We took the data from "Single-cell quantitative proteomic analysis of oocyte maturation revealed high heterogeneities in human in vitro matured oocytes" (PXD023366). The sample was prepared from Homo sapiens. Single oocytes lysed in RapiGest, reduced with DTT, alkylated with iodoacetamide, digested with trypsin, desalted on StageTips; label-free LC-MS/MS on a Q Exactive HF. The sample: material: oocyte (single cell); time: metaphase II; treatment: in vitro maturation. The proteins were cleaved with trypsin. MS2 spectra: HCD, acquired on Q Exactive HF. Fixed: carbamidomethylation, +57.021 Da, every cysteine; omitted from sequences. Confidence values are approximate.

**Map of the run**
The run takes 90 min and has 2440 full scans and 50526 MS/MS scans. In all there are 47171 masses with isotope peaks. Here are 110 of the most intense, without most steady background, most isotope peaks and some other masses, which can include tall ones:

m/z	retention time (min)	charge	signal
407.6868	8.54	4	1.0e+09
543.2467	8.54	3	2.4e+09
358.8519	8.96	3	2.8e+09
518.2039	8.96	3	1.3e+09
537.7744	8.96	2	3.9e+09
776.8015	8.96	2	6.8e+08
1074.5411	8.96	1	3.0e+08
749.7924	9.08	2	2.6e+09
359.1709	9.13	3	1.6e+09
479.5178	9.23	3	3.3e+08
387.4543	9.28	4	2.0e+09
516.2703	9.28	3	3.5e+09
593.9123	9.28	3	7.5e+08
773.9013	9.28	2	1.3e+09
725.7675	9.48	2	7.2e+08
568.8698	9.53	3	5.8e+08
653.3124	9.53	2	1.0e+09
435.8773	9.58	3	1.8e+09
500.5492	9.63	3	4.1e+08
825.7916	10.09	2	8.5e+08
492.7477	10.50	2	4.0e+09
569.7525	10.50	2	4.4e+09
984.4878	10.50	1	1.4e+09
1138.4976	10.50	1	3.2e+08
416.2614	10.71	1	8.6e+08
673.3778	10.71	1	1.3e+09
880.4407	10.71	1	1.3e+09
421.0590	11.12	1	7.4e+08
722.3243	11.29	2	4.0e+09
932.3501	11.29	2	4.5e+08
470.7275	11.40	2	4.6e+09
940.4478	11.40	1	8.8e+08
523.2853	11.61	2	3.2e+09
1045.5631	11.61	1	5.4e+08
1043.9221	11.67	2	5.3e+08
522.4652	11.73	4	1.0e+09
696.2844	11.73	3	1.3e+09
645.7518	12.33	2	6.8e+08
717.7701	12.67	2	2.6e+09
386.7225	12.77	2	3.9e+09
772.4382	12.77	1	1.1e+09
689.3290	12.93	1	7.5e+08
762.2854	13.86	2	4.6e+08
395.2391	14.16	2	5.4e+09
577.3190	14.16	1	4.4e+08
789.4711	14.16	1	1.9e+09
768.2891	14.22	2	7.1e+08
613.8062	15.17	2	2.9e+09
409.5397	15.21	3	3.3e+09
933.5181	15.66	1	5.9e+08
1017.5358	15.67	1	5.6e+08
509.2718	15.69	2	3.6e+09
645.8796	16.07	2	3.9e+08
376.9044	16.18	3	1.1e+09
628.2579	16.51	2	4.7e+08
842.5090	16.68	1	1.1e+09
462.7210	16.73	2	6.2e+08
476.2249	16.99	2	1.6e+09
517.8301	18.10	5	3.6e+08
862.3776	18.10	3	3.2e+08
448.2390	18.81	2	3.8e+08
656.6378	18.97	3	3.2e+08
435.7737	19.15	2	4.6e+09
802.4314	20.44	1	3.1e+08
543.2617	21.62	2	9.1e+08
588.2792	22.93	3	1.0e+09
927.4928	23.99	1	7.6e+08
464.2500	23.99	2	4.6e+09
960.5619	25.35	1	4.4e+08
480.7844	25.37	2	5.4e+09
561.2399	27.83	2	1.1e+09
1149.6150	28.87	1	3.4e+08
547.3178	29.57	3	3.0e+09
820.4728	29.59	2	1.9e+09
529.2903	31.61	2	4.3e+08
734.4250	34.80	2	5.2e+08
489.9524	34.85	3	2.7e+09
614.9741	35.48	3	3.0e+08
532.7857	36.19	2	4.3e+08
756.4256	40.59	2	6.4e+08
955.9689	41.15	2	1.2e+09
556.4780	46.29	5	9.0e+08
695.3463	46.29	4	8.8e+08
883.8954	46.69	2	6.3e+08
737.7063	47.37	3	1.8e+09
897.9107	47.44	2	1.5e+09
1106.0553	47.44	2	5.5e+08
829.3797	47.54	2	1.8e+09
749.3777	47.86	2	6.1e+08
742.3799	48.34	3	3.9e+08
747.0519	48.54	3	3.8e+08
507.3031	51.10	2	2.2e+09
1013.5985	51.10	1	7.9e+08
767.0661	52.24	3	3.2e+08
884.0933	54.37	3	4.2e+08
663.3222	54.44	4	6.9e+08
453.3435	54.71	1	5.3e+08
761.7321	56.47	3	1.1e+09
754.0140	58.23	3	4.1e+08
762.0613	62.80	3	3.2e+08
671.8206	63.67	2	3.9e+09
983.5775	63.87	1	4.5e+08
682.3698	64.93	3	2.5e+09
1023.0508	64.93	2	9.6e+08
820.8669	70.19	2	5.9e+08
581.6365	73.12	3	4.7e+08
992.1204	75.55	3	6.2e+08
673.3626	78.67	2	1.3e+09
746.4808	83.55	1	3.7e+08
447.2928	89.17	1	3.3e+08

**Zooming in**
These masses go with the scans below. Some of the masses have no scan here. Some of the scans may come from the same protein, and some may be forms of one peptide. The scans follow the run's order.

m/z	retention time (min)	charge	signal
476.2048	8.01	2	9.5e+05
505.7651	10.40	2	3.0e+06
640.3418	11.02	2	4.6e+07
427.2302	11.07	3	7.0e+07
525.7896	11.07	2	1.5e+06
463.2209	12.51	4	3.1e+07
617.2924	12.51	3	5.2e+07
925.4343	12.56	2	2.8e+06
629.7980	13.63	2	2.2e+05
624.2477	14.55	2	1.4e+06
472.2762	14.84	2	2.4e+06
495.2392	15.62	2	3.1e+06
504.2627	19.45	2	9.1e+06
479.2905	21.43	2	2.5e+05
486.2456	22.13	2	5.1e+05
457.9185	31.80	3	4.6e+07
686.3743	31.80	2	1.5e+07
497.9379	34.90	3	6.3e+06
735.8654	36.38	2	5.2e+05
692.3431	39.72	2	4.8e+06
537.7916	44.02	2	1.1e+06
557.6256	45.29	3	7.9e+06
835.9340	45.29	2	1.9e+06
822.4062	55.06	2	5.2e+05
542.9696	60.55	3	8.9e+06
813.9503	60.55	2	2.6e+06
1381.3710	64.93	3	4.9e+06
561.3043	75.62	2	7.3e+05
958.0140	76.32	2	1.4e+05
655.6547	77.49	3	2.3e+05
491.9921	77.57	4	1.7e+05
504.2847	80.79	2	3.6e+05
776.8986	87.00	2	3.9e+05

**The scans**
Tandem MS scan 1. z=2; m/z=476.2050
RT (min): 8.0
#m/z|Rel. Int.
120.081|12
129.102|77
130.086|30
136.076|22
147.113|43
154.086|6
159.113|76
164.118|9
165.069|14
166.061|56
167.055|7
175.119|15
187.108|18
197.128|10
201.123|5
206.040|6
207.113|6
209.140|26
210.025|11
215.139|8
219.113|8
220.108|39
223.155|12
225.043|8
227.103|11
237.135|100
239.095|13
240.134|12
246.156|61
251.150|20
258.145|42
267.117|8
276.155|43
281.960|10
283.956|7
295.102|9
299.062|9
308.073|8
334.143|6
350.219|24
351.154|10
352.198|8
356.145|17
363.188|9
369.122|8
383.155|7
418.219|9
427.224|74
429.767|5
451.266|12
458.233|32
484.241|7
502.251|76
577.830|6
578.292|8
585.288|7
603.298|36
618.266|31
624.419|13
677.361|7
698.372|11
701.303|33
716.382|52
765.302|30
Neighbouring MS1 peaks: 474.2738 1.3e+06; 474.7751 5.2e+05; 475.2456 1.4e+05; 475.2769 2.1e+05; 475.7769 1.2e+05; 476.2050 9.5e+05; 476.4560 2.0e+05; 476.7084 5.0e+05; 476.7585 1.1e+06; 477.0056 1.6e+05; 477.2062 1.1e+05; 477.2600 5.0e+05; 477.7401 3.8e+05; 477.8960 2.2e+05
Shortlist:
- SVM[+15.9949]CPDAR 0.99
Assigned peaks:
a_2	159.113
y_1	175.119
b_2	187.108
y_2	246.156
b_3	334.143
y_6-CH4SO++	351.154
y_6++	383.155
y_4	458.233
y_5	618.266
y_6-CH4SO	701.303
y_6	765.302

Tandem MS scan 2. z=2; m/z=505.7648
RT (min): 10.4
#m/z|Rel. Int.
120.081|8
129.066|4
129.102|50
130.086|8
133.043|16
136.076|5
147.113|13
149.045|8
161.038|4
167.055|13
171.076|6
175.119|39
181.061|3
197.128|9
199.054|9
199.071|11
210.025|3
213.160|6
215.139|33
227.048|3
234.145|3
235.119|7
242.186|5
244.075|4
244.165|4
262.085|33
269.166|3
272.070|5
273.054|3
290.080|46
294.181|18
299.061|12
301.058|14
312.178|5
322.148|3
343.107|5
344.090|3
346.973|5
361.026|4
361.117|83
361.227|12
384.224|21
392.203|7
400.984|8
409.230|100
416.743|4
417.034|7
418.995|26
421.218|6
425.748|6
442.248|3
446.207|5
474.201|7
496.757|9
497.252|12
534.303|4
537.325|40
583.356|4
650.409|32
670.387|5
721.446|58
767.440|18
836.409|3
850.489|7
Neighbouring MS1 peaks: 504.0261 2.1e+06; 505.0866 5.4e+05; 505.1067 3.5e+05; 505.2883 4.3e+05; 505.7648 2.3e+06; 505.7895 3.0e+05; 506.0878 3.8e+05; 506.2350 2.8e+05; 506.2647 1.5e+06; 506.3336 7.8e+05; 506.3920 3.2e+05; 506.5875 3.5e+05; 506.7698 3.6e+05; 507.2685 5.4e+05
Shortlist:
- CEALKPHR 0.99
Assigned peaks:
a_1	133.043
y_1	175.119
internal PH	235.119
internal LK	242.186
a_2	262.085
y_4++	269.166
b_2-H2O	272.070
b_2	290.080
y_2	312.178
b_3-H2O	343.107
b_3	361.117
y_6++	361.227
y_3-NH3	392.203
y_3	409.230
y_7-H2O++	416.743
y_7++	425.748
a_4	446.207
b_4	474.201
prec-H2O++	496.757
prec-NH3++	497.252
y_4	537.325
y_5	650.409
y_6	721.446
b_7	836.409
y_7	850.489

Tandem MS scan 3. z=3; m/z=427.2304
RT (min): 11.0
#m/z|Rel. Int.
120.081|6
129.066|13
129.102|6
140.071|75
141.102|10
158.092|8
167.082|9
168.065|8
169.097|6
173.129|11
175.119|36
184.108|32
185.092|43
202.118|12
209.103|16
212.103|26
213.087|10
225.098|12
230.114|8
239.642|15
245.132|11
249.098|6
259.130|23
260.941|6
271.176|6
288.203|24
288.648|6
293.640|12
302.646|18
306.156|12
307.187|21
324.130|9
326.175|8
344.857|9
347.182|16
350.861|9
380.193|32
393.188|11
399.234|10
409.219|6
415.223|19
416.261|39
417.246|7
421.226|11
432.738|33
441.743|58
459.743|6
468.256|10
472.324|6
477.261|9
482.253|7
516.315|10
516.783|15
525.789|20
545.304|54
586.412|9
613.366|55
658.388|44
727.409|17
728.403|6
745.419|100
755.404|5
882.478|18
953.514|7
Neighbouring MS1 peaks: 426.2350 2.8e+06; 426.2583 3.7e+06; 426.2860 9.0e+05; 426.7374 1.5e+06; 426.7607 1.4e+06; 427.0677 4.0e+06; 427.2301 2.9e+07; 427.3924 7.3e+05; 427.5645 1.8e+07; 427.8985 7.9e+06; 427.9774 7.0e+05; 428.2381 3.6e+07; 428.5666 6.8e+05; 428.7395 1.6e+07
Shortlist:
- QTPAHSLEQLR 0.99
Assigned peaks:
internal PA-CO	141.102
y_1-NH3	158.092
internal PA	169.097
y_1	175.119
a_2	202.118
internal AH	209.103
b_2-H2O	212.103
b_2-NH3	213.087
internal HS	225.098
b_2	230.114
b_5-H2O++	259.130
y_2-NH3	271.176
y_2	288.203
b_6-H2O++	302.646
internal PAH	306.156
y_9+++	350.861
b_4-H2O	380.193
internal PAHS	393.188
y_3-NH3	399.234
internal AHSL	409.219
y_3	416.261
prec-H2O+++	421.226
y_7-H2O++	432.738
y_7++	441.743
y_8-H2O++	468.256
y_8++	477.261
y_9-H2O++	516.783
y_9++	525.789
y_4	545.304
y_5	658.388
y_6-H2O	727.409
y_6	745.419
y_7	882.478
y_8	953.514

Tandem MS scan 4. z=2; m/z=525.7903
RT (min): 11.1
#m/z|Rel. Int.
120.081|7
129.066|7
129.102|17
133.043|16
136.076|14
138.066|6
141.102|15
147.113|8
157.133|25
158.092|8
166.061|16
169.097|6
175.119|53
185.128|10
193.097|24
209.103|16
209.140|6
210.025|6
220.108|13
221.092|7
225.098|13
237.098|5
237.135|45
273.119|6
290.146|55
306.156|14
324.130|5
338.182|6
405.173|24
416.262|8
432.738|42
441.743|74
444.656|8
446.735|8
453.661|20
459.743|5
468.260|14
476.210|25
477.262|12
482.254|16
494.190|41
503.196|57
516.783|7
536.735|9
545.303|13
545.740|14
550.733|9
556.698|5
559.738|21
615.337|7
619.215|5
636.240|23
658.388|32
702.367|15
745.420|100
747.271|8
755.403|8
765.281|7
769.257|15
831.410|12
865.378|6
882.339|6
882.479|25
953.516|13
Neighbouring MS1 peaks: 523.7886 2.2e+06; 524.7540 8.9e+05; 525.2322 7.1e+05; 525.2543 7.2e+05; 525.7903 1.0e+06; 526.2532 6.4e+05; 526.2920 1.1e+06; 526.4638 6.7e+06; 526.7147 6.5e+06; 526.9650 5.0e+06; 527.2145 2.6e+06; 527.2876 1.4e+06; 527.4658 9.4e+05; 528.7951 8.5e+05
Against scan 3, this peptide measures about 229.10 Da lighter. The two peak together, so the shorter may have broken off the longer in the ion source. Shared peaks include scan 3's y_3, y_4, y_5, y_6, y_7, y_7++, y_8 and y_8++.
Shortlist:
- PAHSLEQLR 0.99
Assigned peaks:
a_2	141.102
y_1-NH3	158.092
b_2	169.097
y_1	175.119
b_3	306.156
internal HSL	338.182
y_3	416.262
y_7-H2O++	432.738
y_7++	441.743
y_8-H2O++	468.260
y_8++	477.262
prec-H2O++	516.783
y_4	545.303
y_5	658.388
y_6	745.420
y_7	882.479
y_8	953.516

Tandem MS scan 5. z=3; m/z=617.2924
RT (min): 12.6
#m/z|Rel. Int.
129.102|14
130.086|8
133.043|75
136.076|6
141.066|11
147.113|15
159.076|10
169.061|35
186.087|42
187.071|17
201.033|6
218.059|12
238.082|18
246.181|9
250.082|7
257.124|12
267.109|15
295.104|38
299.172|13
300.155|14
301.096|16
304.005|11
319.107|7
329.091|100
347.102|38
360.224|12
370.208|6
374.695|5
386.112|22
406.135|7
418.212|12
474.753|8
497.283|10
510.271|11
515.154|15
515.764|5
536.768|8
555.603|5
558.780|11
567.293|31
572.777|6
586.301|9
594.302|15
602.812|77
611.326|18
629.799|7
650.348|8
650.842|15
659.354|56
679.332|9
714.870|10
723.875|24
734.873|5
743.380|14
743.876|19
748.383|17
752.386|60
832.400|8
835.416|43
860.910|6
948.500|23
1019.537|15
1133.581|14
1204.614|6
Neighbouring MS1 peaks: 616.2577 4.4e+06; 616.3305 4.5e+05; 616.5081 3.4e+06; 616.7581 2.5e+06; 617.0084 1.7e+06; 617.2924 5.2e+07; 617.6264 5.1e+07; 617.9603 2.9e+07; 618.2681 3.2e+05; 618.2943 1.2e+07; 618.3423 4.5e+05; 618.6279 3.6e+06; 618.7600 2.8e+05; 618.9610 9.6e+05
Shortlist:
- EGCGELANALSHNHNVK 0.99
Assigned peaks:
y_1-H2O	129.102
y_1-NH3	130.086
C(cam) immonium	133.043
y_1	147.113
a_2	159.076
b_2-H2O	169.061
internal AN	186.087
b_2	187.071
internal GC	218.059
y_2	246.181
internal ANA	257.124
internal LAN	299.172
internal GEL	300.155
a_3	319.107
b_3-H2O	329.091
b_3	347.102
y_3	360.224
internal LANA	370.208
y_6++	374.695
b_4-H2O	386.112
y_7++	418.212
y_8++	474.753
y_4	497.283
y_9++	510.271
b_5-H2O	515.154
y_10-NH3++	558.780
y_10++	567.293
y_5-NH3	594.302
y_11++	602.812
y_5	611.326
y_12-H2O++	650.348
y_12-NH3++	650.842
y_12++	659.354
y_13-H2O++	714.870
y_13++	723.875
y_14-H2O++	743.380
y_14-NH3++	743.876
y_6	748.383
y_14++	752.386
y_15++	832.400
y_7	835.416
y_16++	860.910
y_8	948.500
y_9	1019.537
y_10	1133.581
y_11	1204.614

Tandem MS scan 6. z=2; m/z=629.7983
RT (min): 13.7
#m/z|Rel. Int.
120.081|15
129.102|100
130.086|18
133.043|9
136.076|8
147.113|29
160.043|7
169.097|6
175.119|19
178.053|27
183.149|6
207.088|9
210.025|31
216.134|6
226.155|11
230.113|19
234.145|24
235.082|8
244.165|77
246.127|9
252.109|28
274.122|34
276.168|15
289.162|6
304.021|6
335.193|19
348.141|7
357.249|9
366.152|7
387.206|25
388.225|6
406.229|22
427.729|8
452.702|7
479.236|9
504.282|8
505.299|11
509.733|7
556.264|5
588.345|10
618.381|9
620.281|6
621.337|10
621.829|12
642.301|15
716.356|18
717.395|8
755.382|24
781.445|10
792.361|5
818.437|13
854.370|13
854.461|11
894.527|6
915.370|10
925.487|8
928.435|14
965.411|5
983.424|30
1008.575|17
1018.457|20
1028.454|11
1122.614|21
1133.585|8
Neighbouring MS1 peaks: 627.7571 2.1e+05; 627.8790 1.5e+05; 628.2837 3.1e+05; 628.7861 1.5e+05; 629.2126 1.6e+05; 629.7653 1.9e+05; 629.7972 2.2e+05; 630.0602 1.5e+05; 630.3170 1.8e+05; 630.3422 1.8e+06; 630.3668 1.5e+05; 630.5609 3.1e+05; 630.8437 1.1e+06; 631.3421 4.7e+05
Shortlist:
- FKESFAEMNR 0.90
Assigned peaks:
F immonium	120.081
y_1	175.119
b_2	276.168
y_2	289.162
b_3-H2O	387.206
y_9++	556.264
y_5	620.281
y_8-H2O	965.411
y_8	983.424
Probably mixed in: HNNLYLVATSK (2+, m/z 630.34): y_1 147.113, y_2 234.145, b_2 252.109, y_3 335.193, b_3 366.152, y_4 406.229, b_4 479.236, y_5 505.299, y_6 618.381, b_5 642.301, b_6 755.382, y_7 781.445, y_8 894.527, b_8 925.487, y_9 1008.575, y_10 1122.614

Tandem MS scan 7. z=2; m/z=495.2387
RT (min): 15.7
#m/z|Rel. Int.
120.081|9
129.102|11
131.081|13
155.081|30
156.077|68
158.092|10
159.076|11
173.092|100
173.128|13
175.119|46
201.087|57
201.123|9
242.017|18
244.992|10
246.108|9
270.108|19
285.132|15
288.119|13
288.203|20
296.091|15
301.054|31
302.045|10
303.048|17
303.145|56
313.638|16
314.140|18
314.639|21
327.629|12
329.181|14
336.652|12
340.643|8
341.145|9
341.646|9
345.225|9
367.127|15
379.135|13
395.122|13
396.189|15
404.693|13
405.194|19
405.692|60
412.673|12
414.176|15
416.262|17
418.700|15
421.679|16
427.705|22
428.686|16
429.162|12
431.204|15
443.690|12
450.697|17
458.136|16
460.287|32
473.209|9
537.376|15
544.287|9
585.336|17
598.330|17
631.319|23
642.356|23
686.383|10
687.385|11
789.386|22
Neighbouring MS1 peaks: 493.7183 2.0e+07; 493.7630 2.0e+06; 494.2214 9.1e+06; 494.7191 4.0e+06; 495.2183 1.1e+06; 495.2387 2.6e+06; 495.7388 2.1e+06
Shortlist:
- AESASLQFH 0.99
Assigned peaks:
F immonium	120.081
y_1	156.077
a_2	173.092
b_2	201.087
internal SAS	246.108
b_3-H2O	270.108
y_2-H2O	285.132
b_3	288.119
y_2	303.145
internal SLQ	329.181
b_4-H2O	341.145
y_3-NH3	414.176
y_3	431.204
y_4	544.287
y_5	631.319
y_7	789.386

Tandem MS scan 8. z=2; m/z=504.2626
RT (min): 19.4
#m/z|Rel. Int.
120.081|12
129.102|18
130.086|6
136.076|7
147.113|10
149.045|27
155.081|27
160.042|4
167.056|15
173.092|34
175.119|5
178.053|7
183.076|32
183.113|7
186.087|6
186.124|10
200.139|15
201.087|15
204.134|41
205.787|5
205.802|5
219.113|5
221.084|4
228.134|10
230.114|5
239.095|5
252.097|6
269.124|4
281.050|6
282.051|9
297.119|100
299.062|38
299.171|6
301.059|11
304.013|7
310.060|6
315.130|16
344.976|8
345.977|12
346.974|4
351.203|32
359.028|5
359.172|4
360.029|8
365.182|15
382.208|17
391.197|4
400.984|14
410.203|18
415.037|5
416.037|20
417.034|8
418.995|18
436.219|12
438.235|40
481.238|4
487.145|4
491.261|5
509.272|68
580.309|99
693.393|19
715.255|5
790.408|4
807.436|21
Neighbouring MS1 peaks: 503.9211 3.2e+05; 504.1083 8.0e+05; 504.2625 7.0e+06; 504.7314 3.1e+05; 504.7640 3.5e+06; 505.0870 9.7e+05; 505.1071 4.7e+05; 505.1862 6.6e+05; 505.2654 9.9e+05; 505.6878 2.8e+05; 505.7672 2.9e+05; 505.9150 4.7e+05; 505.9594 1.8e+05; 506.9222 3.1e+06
Shortlist:
- EANLAASFGK 0.99
Assigned peaks:
F immonium	120.081
y_1-H2O	129.102
y_1-NH3	130.086
y_1	147.113
a_2	173.092
b_2-H2O	183.076
internal AN	186.087
y_2-H2O	186.124
internal NL-CO	200.139
b_2	201.087
y_2	204.134
internal NL	228.134
internal AAS	230.114
b_3-H2O	297.119
internal ANL	299.171
b_3	315.130
y_3	351.203
b_4-H2O	410.203
y_4	438.235
b_5-H2O	481.238
y_5-H2O	491.261
y_5	509.272
y_6	580.309
y_7	693.393
y_8-NH3	790.408
y_8	807.436

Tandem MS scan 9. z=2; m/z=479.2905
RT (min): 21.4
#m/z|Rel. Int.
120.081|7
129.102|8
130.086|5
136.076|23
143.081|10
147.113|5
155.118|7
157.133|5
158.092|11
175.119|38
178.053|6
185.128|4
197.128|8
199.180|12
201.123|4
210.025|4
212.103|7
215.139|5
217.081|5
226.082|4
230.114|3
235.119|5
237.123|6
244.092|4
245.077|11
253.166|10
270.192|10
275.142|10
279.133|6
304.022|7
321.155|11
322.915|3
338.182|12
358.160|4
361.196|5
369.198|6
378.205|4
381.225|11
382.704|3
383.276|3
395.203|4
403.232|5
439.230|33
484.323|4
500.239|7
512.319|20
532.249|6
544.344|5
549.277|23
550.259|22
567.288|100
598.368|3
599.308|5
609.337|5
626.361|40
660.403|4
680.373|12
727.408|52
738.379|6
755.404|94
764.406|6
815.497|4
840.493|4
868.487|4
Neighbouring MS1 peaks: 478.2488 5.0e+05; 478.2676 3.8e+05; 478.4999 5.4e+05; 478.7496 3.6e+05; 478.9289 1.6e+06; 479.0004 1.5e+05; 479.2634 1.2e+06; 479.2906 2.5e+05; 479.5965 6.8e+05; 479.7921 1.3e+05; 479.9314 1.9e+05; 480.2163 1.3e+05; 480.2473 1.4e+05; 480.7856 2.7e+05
Shortlist:
- AAASIANIVK 0.35
- LRLENRR isolated at M+1 0.25
More than one peptide fits the precursor and some of the fragments.
Assigned peaks (best match):
y_1-H2O	129.102
y_1-NH3	130.086
b_2	143.081
y_1	147.113
y_5	544.344
b_7	599.308
y_8	815.497

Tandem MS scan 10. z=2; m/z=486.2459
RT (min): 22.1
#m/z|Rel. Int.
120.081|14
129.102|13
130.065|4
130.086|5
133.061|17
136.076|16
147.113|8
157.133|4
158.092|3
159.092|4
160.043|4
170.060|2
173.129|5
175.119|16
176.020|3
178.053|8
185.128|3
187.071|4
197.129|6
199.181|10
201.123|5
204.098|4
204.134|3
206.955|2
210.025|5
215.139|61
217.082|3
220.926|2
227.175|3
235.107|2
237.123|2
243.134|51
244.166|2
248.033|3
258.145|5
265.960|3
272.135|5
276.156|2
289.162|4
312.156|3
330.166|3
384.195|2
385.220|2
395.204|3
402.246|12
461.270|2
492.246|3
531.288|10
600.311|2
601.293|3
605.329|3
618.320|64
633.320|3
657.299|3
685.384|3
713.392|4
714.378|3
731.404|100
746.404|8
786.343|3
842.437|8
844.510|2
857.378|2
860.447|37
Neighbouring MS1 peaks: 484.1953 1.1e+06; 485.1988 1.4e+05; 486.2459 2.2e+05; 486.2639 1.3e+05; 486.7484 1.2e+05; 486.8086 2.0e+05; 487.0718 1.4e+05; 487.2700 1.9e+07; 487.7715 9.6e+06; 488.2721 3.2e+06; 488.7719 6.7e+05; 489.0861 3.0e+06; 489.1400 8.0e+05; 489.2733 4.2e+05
Shortlist:
- KTFDLYAN 0.60
Assigned peaks:
F immonium	120.081
y_1	133.061
Y immonium	136.076
y_2-NH3	187.071
y_2	204.098
b_4	492.246
b_5	605.329

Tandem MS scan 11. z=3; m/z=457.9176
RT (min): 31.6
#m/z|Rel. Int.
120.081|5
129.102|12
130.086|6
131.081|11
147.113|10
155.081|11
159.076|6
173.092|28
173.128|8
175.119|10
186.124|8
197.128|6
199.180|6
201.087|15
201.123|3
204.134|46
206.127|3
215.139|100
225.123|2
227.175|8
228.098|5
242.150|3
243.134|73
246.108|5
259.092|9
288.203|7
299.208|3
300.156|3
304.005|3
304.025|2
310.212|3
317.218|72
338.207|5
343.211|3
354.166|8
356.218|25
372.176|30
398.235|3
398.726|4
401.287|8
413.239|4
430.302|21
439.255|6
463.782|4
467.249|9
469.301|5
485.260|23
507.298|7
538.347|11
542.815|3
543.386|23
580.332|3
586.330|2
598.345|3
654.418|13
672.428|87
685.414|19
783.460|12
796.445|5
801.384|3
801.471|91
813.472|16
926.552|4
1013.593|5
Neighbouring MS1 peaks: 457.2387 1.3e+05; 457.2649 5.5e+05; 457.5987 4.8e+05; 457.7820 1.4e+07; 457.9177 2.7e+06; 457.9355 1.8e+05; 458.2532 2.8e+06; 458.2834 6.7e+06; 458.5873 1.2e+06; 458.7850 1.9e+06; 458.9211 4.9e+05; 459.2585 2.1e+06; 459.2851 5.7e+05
Relative to scan 7, this peptide measures about 382.27 Da heavier. Shared peaks include that scan's b_2. Moved by the same mass: scan 7's y_1 to 538.347 (y_4 here), y_2 to 685.414 (y_5 here), y_3 to 813.472 (y_6 here), y_4 to 926.552 (y_7 here), y_5 to 1013.593 (y_8 here).
Shortlist:
- AESASLQFHILR 0.99
Assigned peaks:
F immonium	120.081
a_2	173.092
y_1	175.119
b_2	201.087
y_2	288.203
y_5++	343.211
y_6-NH3++	398.726
y_3	401.287
y_7++	463.782
y_8++	507.298
y_4	538.347
y_9++	542.815
y_10++	586.330
y_5	685.414
y_6-NH3	796.445
y_6	813.472
y_7	926.552
y_8	1013.593
Probably mixed in: IEELILGK (2+, m/z 457.78): y_1 147.113, y_2 204.134, b_2 243.134, y_3 317.218, b_3 372.176, y_4 430.302, b_4 485.260, y_5 543.386, b_5 598.345, y_6 672.428, y_7 801.471

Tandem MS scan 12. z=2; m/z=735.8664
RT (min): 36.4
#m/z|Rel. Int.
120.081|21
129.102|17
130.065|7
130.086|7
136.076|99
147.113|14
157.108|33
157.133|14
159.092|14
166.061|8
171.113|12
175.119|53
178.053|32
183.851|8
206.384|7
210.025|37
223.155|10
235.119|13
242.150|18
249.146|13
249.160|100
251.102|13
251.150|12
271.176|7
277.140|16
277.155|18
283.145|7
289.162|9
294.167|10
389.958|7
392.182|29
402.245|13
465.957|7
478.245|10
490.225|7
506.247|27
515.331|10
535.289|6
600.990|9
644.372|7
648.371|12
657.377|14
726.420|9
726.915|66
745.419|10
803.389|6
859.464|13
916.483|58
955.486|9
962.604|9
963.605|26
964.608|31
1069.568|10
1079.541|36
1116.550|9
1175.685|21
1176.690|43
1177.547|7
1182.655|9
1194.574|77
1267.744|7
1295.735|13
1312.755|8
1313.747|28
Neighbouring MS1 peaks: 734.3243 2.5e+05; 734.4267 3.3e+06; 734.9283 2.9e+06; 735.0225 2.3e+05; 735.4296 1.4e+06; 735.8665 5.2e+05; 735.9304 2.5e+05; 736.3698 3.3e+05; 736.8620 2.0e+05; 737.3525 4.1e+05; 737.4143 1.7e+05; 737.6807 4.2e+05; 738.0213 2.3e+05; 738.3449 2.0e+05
Shortlist:
- YIDYGNTEILNR 0.99
Assigned peaks:
Y immonium	136.076
y_1-H2O	157.108
y_1	175.119
a_2	249.160
b_2	277.155
y_2	289.162
b_3	392.182
y_3	402.245
y_4	515.331
y_5	644.372
y_6	745.419
y_7	859.464
y_8	916.483
y_9	1079.541
y_10-NH3	1177.547
y_10	1194.574

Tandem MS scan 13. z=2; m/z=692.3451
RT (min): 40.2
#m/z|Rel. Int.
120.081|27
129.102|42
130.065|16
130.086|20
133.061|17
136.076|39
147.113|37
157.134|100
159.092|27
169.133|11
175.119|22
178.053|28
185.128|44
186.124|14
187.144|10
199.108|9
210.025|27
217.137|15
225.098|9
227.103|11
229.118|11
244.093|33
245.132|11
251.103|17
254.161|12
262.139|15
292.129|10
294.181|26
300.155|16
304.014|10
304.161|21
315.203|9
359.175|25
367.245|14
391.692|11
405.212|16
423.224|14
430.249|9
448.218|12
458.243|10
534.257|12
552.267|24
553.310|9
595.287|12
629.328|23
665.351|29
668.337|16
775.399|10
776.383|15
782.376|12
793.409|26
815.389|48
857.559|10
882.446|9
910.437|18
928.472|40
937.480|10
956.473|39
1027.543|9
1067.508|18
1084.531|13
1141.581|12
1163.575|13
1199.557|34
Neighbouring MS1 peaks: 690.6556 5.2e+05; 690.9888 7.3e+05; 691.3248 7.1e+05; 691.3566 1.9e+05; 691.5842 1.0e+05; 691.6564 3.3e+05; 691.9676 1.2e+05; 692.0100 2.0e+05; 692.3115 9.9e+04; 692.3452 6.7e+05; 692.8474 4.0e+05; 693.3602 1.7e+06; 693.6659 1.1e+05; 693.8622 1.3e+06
Shortlist:
- ALDQYQLEEFK 0.99
Assigned peaks:
F immonium	120.081
y_1-H2O	129.102
y_1-NH3	130.086
Y immonium	136.076
y_1	147.113
a_2	157.134
b_2	185.128
internal LD	229.118
internal DQ	244.093
internal QY	292.129
y_2	294.181
b_3	300.155
y_3-H2O	405.212
y_3	423.224
y_4-H2O	534.257
y_4	552.267
y_5	665.351
y_6-H2O	775.399
y_6-NH3	776.383
y_6	793.409
b_7-NH3	815.389
y_7	956.473
y_8-NH3	1067.508
y_8	1084.531
y_9	1199.557

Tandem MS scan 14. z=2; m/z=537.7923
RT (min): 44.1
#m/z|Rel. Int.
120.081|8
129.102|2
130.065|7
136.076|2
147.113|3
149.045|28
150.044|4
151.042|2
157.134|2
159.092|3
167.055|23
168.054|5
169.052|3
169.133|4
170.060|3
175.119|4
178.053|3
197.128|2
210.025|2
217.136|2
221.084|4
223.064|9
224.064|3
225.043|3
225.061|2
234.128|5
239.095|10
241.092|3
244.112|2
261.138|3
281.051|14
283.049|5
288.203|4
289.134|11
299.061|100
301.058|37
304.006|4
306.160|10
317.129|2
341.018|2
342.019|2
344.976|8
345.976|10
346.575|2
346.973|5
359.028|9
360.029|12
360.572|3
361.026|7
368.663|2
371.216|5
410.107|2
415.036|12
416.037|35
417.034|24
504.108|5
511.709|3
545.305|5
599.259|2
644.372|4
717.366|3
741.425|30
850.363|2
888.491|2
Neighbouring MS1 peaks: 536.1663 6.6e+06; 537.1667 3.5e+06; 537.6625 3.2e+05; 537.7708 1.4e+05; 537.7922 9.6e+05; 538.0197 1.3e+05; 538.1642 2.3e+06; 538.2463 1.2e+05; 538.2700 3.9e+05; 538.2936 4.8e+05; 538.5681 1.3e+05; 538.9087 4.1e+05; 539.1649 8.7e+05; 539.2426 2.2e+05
Shortlist:
- WFPVQELR 0.90
Assigned peaks:
F immonium	120.081
W immonium	159.092
y_1	175.119
y_2	288.203
a_2	306.160
y_6++	371.216
y_4	545.305
y_5	644.372
y_6	741.425
y_7	888.491

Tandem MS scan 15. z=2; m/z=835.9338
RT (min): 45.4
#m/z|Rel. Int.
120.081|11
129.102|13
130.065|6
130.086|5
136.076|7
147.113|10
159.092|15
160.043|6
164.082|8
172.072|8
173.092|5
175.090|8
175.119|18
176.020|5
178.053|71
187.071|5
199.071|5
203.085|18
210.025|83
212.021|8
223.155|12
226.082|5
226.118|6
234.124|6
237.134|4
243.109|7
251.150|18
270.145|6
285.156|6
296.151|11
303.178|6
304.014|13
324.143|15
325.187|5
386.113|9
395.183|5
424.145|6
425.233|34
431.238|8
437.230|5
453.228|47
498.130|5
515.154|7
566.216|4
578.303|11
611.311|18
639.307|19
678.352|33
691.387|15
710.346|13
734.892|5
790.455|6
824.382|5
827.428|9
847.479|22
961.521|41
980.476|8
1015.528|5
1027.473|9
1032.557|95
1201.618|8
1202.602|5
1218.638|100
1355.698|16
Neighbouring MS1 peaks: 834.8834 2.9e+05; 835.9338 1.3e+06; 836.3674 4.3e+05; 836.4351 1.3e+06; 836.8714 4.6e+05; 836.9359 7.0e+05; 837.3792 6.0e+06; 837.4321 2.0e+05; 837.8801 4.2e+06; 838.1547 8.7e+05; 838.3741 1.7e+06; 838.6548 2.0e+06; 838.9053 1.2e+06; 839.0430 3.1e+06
Shortlist:
- AMLHWANGVLFQQR 0.99
Assigned peaks:
F immonium	120.081
W immonium	159.092
internal NG	172.072
a_2	175.090
y_1	175.119
b_2	203.085
internal LH-CO	223.155
internal ANG	243.109
internal LH	251.150
internal HW-CO	296.151
y_2	303.178
internal HW	324.143
internal HWA	395.183
a_4	425.233
y_3	431.238
internal LHW	437.230
b_4	453.228
y_4	578.303
a_5	611.311
b_5	639.307
y_11++	678.352
y_5	691.387
b_6	710.346
y_12++	734.892
y_6	790.455
b_7	824.382
y_7	847.479
y_8	961.521
b_9	980.476
y_9-NH3	1015.528
y_9	1032.557
y_10-NH3	1201.618
y_10	1218.638
y_11	1355.698

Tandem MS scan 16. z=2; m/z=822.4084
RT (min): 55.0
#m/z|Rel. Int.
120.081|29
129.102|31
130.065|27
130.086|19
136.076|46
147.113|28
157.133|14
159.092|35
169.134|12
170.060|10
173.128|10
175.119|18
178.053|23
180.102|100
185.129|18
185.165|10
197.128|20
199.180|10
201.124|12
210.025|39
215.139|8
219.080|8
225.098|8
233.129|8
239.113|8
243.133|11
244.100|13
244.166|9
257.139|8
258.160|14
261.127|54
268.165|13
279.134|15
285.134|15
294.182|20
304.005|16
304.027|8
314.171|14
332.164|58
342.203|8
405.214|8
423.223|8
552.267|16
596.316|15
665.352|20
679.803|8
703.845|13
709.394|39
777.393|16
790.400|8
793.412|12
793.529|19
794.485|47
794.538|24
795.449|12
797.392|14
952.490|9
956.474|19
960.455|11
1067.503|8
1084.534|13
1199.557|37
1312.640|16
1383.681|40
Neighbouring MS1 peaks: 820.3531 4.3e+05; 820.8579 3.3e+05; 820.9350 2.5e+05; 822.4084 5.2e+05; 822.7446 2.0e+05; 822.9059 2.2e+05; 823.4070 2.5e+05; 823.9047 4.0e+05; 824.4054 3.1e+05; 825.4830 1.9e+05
Compared with scan 13, this peptide measures about 260.13 Da heavier. Shared peaks include that scan's y_2, y_3, y_4, y_5, y_6, y_7, y_8 and y_9.
Shortlist:
- LM[+15.9949]ALDQYQLEEFK 0.99
Assigned peaks:
F immonium	120.081
y_1-H2O	129.102
y_1-NH3	130.086
Y immonium	136.076
y_1	147.113
b_2-CH4SO	197.128
a_2	233.129
b_2	261.127
b_3-CH4SO	268.165
y_2	294.182
b_3	332.164
y_3-H2O	405.214
y_3	423.223
y_4	552.267
y_5	665.352
prec-CH4SO++	790.400
y_6	793.412
y_7	956.474
y_8-NH3	1067.503
y_8	1084.534
y_9	1199.557
y_10	1312.640
y_11	1383.681

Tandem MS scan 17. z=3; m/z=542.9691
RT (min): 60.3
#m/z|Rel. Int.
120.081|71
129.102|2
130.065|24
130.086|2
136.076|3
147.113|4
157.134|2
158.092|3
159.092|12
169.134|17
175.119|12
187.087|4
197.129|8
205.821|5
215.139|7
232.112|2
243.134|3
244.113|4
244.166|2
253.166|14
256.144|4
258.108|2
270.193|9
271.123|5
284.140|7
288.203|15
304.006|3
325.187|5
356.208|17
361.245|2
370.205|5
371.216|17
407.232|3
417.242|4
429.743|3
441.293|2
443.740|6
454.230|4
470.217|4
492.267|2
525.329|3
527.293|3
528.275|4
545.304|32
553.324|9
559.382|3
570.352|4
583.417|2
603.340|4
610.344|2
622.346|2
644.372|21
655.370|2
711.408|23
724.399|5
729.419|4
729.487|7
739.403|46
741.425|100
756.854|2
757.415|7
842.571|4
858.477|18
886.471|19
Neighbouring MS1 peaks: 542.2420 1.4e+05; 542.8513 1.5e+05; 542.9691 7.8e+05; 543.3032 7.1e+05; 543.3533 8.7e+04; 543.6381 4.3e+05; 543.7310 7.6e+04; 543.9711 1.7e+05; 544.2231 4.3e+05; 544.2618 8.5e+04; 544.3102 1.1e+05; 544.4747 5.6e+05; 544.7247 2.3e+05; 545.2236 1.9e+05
Against scan 14, this peptide measures about 552.32 Da heavier. The peaks in common include scan 14's y_1, y_2, y_4, y_5, y_6 and y_6++.
Shortlist:
- IRPWWFPVQELR 0.99
Assigned peaks:
F immonium	120.081
y_1-NH3	158.092
W immonium	159.092
internal PV-CO	169.134
y_1	175.119
internal PV	197.129
internal EL-CO	215.139
internal EL	243.134
b_2-NH3	253.166
internal PW-CO	256.144
internal QE	258.108
b_2	270.193
internal PW	284.140
y_2	288.203
internal PVQ	325.187
b_5++	370.205
y_6++	371.216
y_3	417.242
b_6++	443.740
internal PVQE	454.230
internal PWW	470.217
b_7++	492.267
a_4	525.329
y_4-H2O	527.293
y_4-NH3	528.275
y_4	545.304
b_4	553.324
y_5	644.372
a_5	711.408
y_6-NH3	724.399
b_5	739.403
y_6	741.425
a_6	858.477
b_6	886.471

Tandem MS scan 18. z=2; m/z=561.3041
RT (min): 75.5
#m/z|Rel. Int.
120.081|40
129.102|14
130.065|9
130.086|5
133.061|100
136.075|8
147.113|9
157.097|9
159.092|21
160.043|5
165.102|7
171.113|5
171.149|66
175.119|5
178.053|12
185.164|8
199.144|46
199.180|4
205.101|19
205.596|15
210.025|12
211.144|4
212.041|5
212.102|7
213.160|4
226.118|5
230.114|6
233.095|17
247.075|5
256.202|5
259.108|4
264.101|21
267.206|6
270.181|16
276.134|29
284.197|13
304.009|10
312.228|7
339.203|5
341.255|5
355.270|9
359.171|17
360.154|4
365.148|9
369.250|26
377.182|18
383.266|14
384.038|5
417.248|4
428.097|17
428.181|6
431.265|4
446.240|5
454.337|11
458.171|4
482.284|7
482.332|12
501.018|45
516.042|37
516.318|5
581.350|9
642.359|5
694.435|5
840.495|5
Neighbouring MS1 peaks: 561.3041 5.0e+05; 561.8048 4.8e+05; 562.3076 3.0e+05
Shortlist:
- VVLGIFQTMN 0.99
Assigned peaks:
F immonium	120.081
y_1	133.061
a_2	171.149
b_2	199.144
y_2-NH3	247.075
y_2	264.101
internal VLG	270.181
internal LGI	284.197
b_3	312.228
a_4	341.255
internal FQT-H2O	359.171
y_3	365.148
b_4	369.250
internal FQT	377.182
internal VLGI	383.266
internal LGIF	431.265
internal GIFQ	446.240
a_5	454.337
b_5	482.332
b_8-H2O	840.495

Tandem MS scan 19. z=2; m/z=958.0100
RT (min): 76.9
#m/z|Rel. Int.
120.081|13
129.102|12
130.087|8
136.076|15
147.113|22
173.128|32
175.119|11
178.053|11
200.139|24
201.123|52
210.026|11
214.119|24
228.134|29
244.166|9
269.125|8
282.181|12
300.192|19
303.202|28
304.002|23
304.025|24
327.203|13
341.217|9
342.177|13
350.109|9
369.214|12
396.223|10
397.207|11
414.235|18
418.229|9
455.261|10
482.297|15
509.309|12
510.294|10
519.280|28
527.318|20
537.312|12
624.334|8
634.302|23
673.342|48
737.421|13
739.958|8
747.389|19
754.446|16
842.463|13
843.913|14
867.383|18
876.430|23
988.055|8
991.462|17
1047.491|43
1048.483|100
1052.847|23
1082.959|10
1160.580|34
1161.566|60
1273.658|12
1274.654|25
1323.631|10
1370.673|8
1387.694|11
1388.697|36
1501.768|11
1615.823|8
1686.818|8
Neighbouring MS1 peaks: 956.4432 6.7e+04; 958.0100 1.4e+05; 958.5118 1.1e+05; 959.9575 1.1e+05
Shortlist:
- SLVNLNLLGN[+0.9840]ELDTDGVK 0.99
Assigned peaks:
y_1-H2O	129.102
y_1-NH3	130.087
y_1	147.113
a_2	173.128
internal NL-CO	200.139
b_2	201.123
internal VN	214.119
internal NL	228.134
b_3-H2O	282.181
b_3	300.192
y_3	303.202
internal LVN	327.203
internal LNL	341.217
internal NLN	342.177
b_4-H2O	396.223
b_4-NH3	397.207
b_4	414.235
y_4	418.229
internal NLNL	455.261
b_5-H2O	509.309
b_5-NH3	510.294
y_5	519.280
b_5	527.318
b_6-NH3	624.334
y_6	634.302
b_7-NH3	737.421
y_7	747.389
b_7	754.446
y_8	876.430
y_9	991.462
y_10	1048.483
y_11	1161.566
y_12	1274.654
y_13-H2O	1370.673
y_13	1388.697
y_14	1501.768
y_15	1615.823

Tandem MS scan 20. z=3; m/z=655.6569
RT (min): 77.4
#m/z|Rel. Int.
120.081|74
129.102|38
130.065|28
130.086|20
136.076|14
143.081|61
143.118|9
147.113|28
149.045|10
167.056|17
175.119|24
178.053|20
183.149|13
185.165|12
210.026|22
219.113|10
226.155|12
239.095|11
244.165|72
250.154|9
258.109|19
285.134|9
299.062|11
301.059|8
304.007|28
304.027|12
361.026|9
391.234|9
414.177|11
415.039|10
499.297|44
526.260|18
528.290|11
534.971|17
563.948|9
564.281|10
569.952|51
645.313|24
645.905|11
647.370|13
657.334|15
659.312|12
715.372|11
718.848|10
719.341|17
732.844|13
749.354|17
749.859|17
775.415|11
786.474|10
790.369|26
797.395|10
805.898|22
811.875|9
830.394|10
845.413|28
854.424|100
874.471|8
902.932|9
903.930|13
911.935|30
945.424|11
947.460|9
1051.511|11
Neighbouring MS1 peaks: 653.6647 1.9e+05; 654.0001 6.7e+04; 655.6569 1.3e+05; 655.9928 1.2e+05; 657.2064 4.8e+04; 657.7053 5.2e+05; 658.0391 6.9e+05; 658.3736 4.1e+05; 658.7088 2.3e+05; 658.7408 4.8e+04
Shortlist:
- AADPLNLSFLLDEHFPK, carrying a potassium ion in place of a proton (+37.956 Da) at an undetermined site 0.90
Assigned peaks:
F immonium	120.081
y_1-H2O	129.102
y_1-NH3	130.086
b_2	143.081
y_1	147.113
y_2-H2O	226.155
y_2	244.165
b_3	258.109
internal HF	285.134
y_3	391.234
internal EHF	414.177
y_4	528.290
b_6-H2O	564.281
y_14+++	569.952
y_5	657.334
y_12++	749.354
y_12++ isotope	749.859
y_13-NH3++	797.395
y_13++	805.898
y_14-H2O++	845.413
y_14++	854.424
y_15-H2O++	902.932
y_15++	911.935
y_16++	947.460

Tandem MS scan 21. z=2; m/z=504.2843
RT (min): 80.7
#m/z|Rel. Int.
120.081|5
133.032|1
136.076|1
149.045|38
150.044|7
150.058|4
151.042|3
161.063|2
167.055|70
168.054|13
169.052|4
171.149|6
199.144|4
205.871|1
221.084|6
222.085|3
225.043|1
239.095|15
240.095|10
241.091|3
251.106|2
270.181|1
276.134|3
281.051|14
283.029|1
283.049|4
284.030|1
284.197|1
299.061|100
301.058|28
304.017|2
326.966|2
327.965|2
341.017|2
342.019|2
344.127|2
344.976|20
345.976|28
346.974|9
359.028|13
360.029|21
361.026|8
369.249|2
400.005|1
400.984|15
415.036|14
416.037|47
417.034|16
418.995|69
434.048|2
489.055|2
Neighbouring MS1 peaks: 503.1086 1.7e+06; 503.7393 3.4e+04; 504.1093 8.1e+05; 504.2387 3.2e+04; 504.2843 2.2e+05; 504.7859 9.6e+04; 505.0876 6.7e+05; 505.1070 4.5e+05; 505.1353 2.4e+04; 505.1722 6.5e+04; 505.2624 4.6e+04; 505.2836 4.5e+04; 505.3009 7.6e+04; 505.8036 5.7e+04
Relative to scan 18, this peptide measures about 114.04 Da lighter. The peaks in common include that scan's b_2 and b_4. Shifted by that mass: that scan's y_2 to 150.058 (y_1 here), y_3 to 251.106 (y_2 here).
Shortlist:
- VVLGIFQTM 0.50
Assigned peaks:
F immonium	120.081
y_1	150.058
a_2	171.149
b_2	199.144
y_2	251.106
b_4	369.249

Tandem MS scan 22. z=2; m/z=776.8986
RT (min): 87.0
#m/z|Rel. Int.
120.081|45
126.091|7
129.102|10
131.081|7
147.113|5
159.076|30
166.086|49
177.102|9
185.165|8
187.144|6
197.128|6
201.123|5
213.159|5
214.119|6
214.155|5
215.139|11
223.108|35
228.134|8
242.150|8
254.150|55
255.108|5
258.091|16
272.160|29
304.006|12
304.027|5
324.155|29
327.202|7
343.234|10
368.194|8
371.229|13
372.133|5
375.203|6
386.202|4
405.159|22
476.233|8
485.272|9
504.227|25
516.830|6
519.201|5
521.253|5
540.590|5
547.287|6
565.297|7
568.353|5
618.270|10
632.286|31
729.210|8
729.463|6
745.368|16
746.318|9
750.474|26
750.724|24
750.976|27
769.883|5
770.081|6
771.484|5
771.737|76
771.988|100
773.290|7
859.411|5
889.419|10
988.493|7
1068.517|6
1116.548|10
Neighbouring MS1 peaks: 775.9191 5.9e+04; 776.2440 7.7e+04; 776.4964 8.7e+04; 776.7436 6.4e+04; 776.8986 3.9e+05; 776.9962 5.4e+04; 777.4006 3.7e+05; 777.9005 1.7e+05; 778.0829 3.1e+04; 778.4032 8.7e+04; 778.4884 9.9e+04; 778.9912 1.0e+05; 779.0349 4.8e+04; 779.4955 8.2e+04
Shortlist:
- ASLVNPCFVQITGF 0.99
Assigned peaks:
F immonium	120.081
a_2	131.081
b_2	159.076
y_1	166.086
y_2	223.108
b_3-H2O	254.150
b_3	272.160
y_3	324.155
internal LVN	327.202
a_4	343.234
b_4	371.229
internal NPC	372.133
internal FVQ	375.203
internal PCF	405.159
b_5	485.272
internal PCFV	504.227
internal NPCF	519.201
y_5-H2O	547.287
y_5	565.297
internal PCFVQ	632.286
internal PCFVQI	745.368
b_8	889.419
b_9	988.493
y_9	1068.517
b_10	1116.548

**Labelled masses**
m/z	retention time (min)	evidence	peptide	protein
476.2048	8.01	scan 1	SVM[+15.9949]CPDAR	GRN
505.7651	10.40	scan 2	CEALKPHR	NLRP13
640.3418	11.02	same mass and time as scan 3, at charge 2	QTPAHSLEQLR	OOEP
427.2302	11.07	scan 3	QTPAHSLEQLR	OOEP
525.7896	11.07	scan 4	PAHSLEQLR	OOEP
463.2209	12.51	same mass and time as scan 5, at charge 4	EGCGELANALSHNHNVK	NLRP13
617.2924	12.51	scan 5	EGCGELANALSHNHNVK	NLRP13
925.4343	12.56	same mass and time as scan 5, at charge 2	EGCGELANALSHNHNVK	NLRP13
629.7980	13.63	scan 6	FKESFAEMNR	COX4I1
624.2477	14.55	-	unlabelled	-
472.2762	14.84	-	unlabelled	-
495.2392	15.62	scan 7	AESASLQFH	NLRP13
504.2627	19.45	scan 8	EANLAASFGK	DLD
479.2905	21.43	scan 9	AAASIANIVK (only a guess)	TCP1, if the peptide is right
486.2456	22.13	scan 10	KTFDLYAN (uncertain)	IDH3A, if the peptide is right
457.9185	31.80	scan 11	AESASLQFHILR	NLRP13
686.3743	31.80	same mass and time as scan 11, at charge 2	AESASLQFHILR	NLRP13
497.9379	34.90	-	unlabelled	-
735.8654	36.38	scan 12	YIDYGNTEILNR	STK31
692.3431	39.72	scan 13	ALDQYQLEEFK	NLRP13
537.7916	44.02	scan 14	WFPVQELR	OOEP
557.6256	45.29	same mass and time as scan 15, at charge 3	AMLHWANGVLFQQR	NLRP13
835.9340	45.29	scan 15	AMLHWANGVLFQQR	NLRP13
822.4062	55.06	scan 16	LM[+15.9949]ALDQYQLEEFK	NLRP13
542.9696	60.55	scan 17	IRPWWFPVQELR	OOEP
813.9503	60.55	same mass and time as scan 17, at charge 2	IRPWWFPVQELR	OOEP
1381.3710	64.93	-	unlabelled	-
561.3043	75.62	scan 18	VVLGIFQTMN	NLRP13
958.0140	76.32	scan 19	SLVNLNLLGN[+0.9840]ELDTDGVK	NLRP13
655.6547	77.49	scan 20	AADPLNLSFLLDEHFPK with a potassium ion in place of a proton (+37.956 Da); the site is not settled	NLRP13
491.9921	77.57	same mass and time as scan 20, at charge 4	AADPLNLSFLLDEHFPK + a potassium ion in place of a proton (+37.956 Da) (site open)	NLRP13
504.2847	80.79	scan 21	VVLGIFQTM (uncertain)	NLRP13, if the peptide is right
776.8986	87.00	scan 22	ASLVNPCFVQITGF	NLRP13

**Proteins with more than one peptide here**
- Scans 2, 5, 7, 11, 13, 15, 16, 18, 19, 20 and 22: 11 peptides of NACHT, LRR and PYD domains-containing protein 13 (NLRP13, Q86W25). These scans cover residues 21-33, 62-78, 84-93, 248-261, 373-386, 626-637, 939-955, 973-980 and 1009-1026 of its 1043 residues. Scan 21 may belong here too.
- Scans 3, 4, 14 and 17: 4 peptides of Oocyte-expressed protein homolog (OOEP, A6NGQ2). These scans cover residues 15-25 and 36-47 of its 149 residues.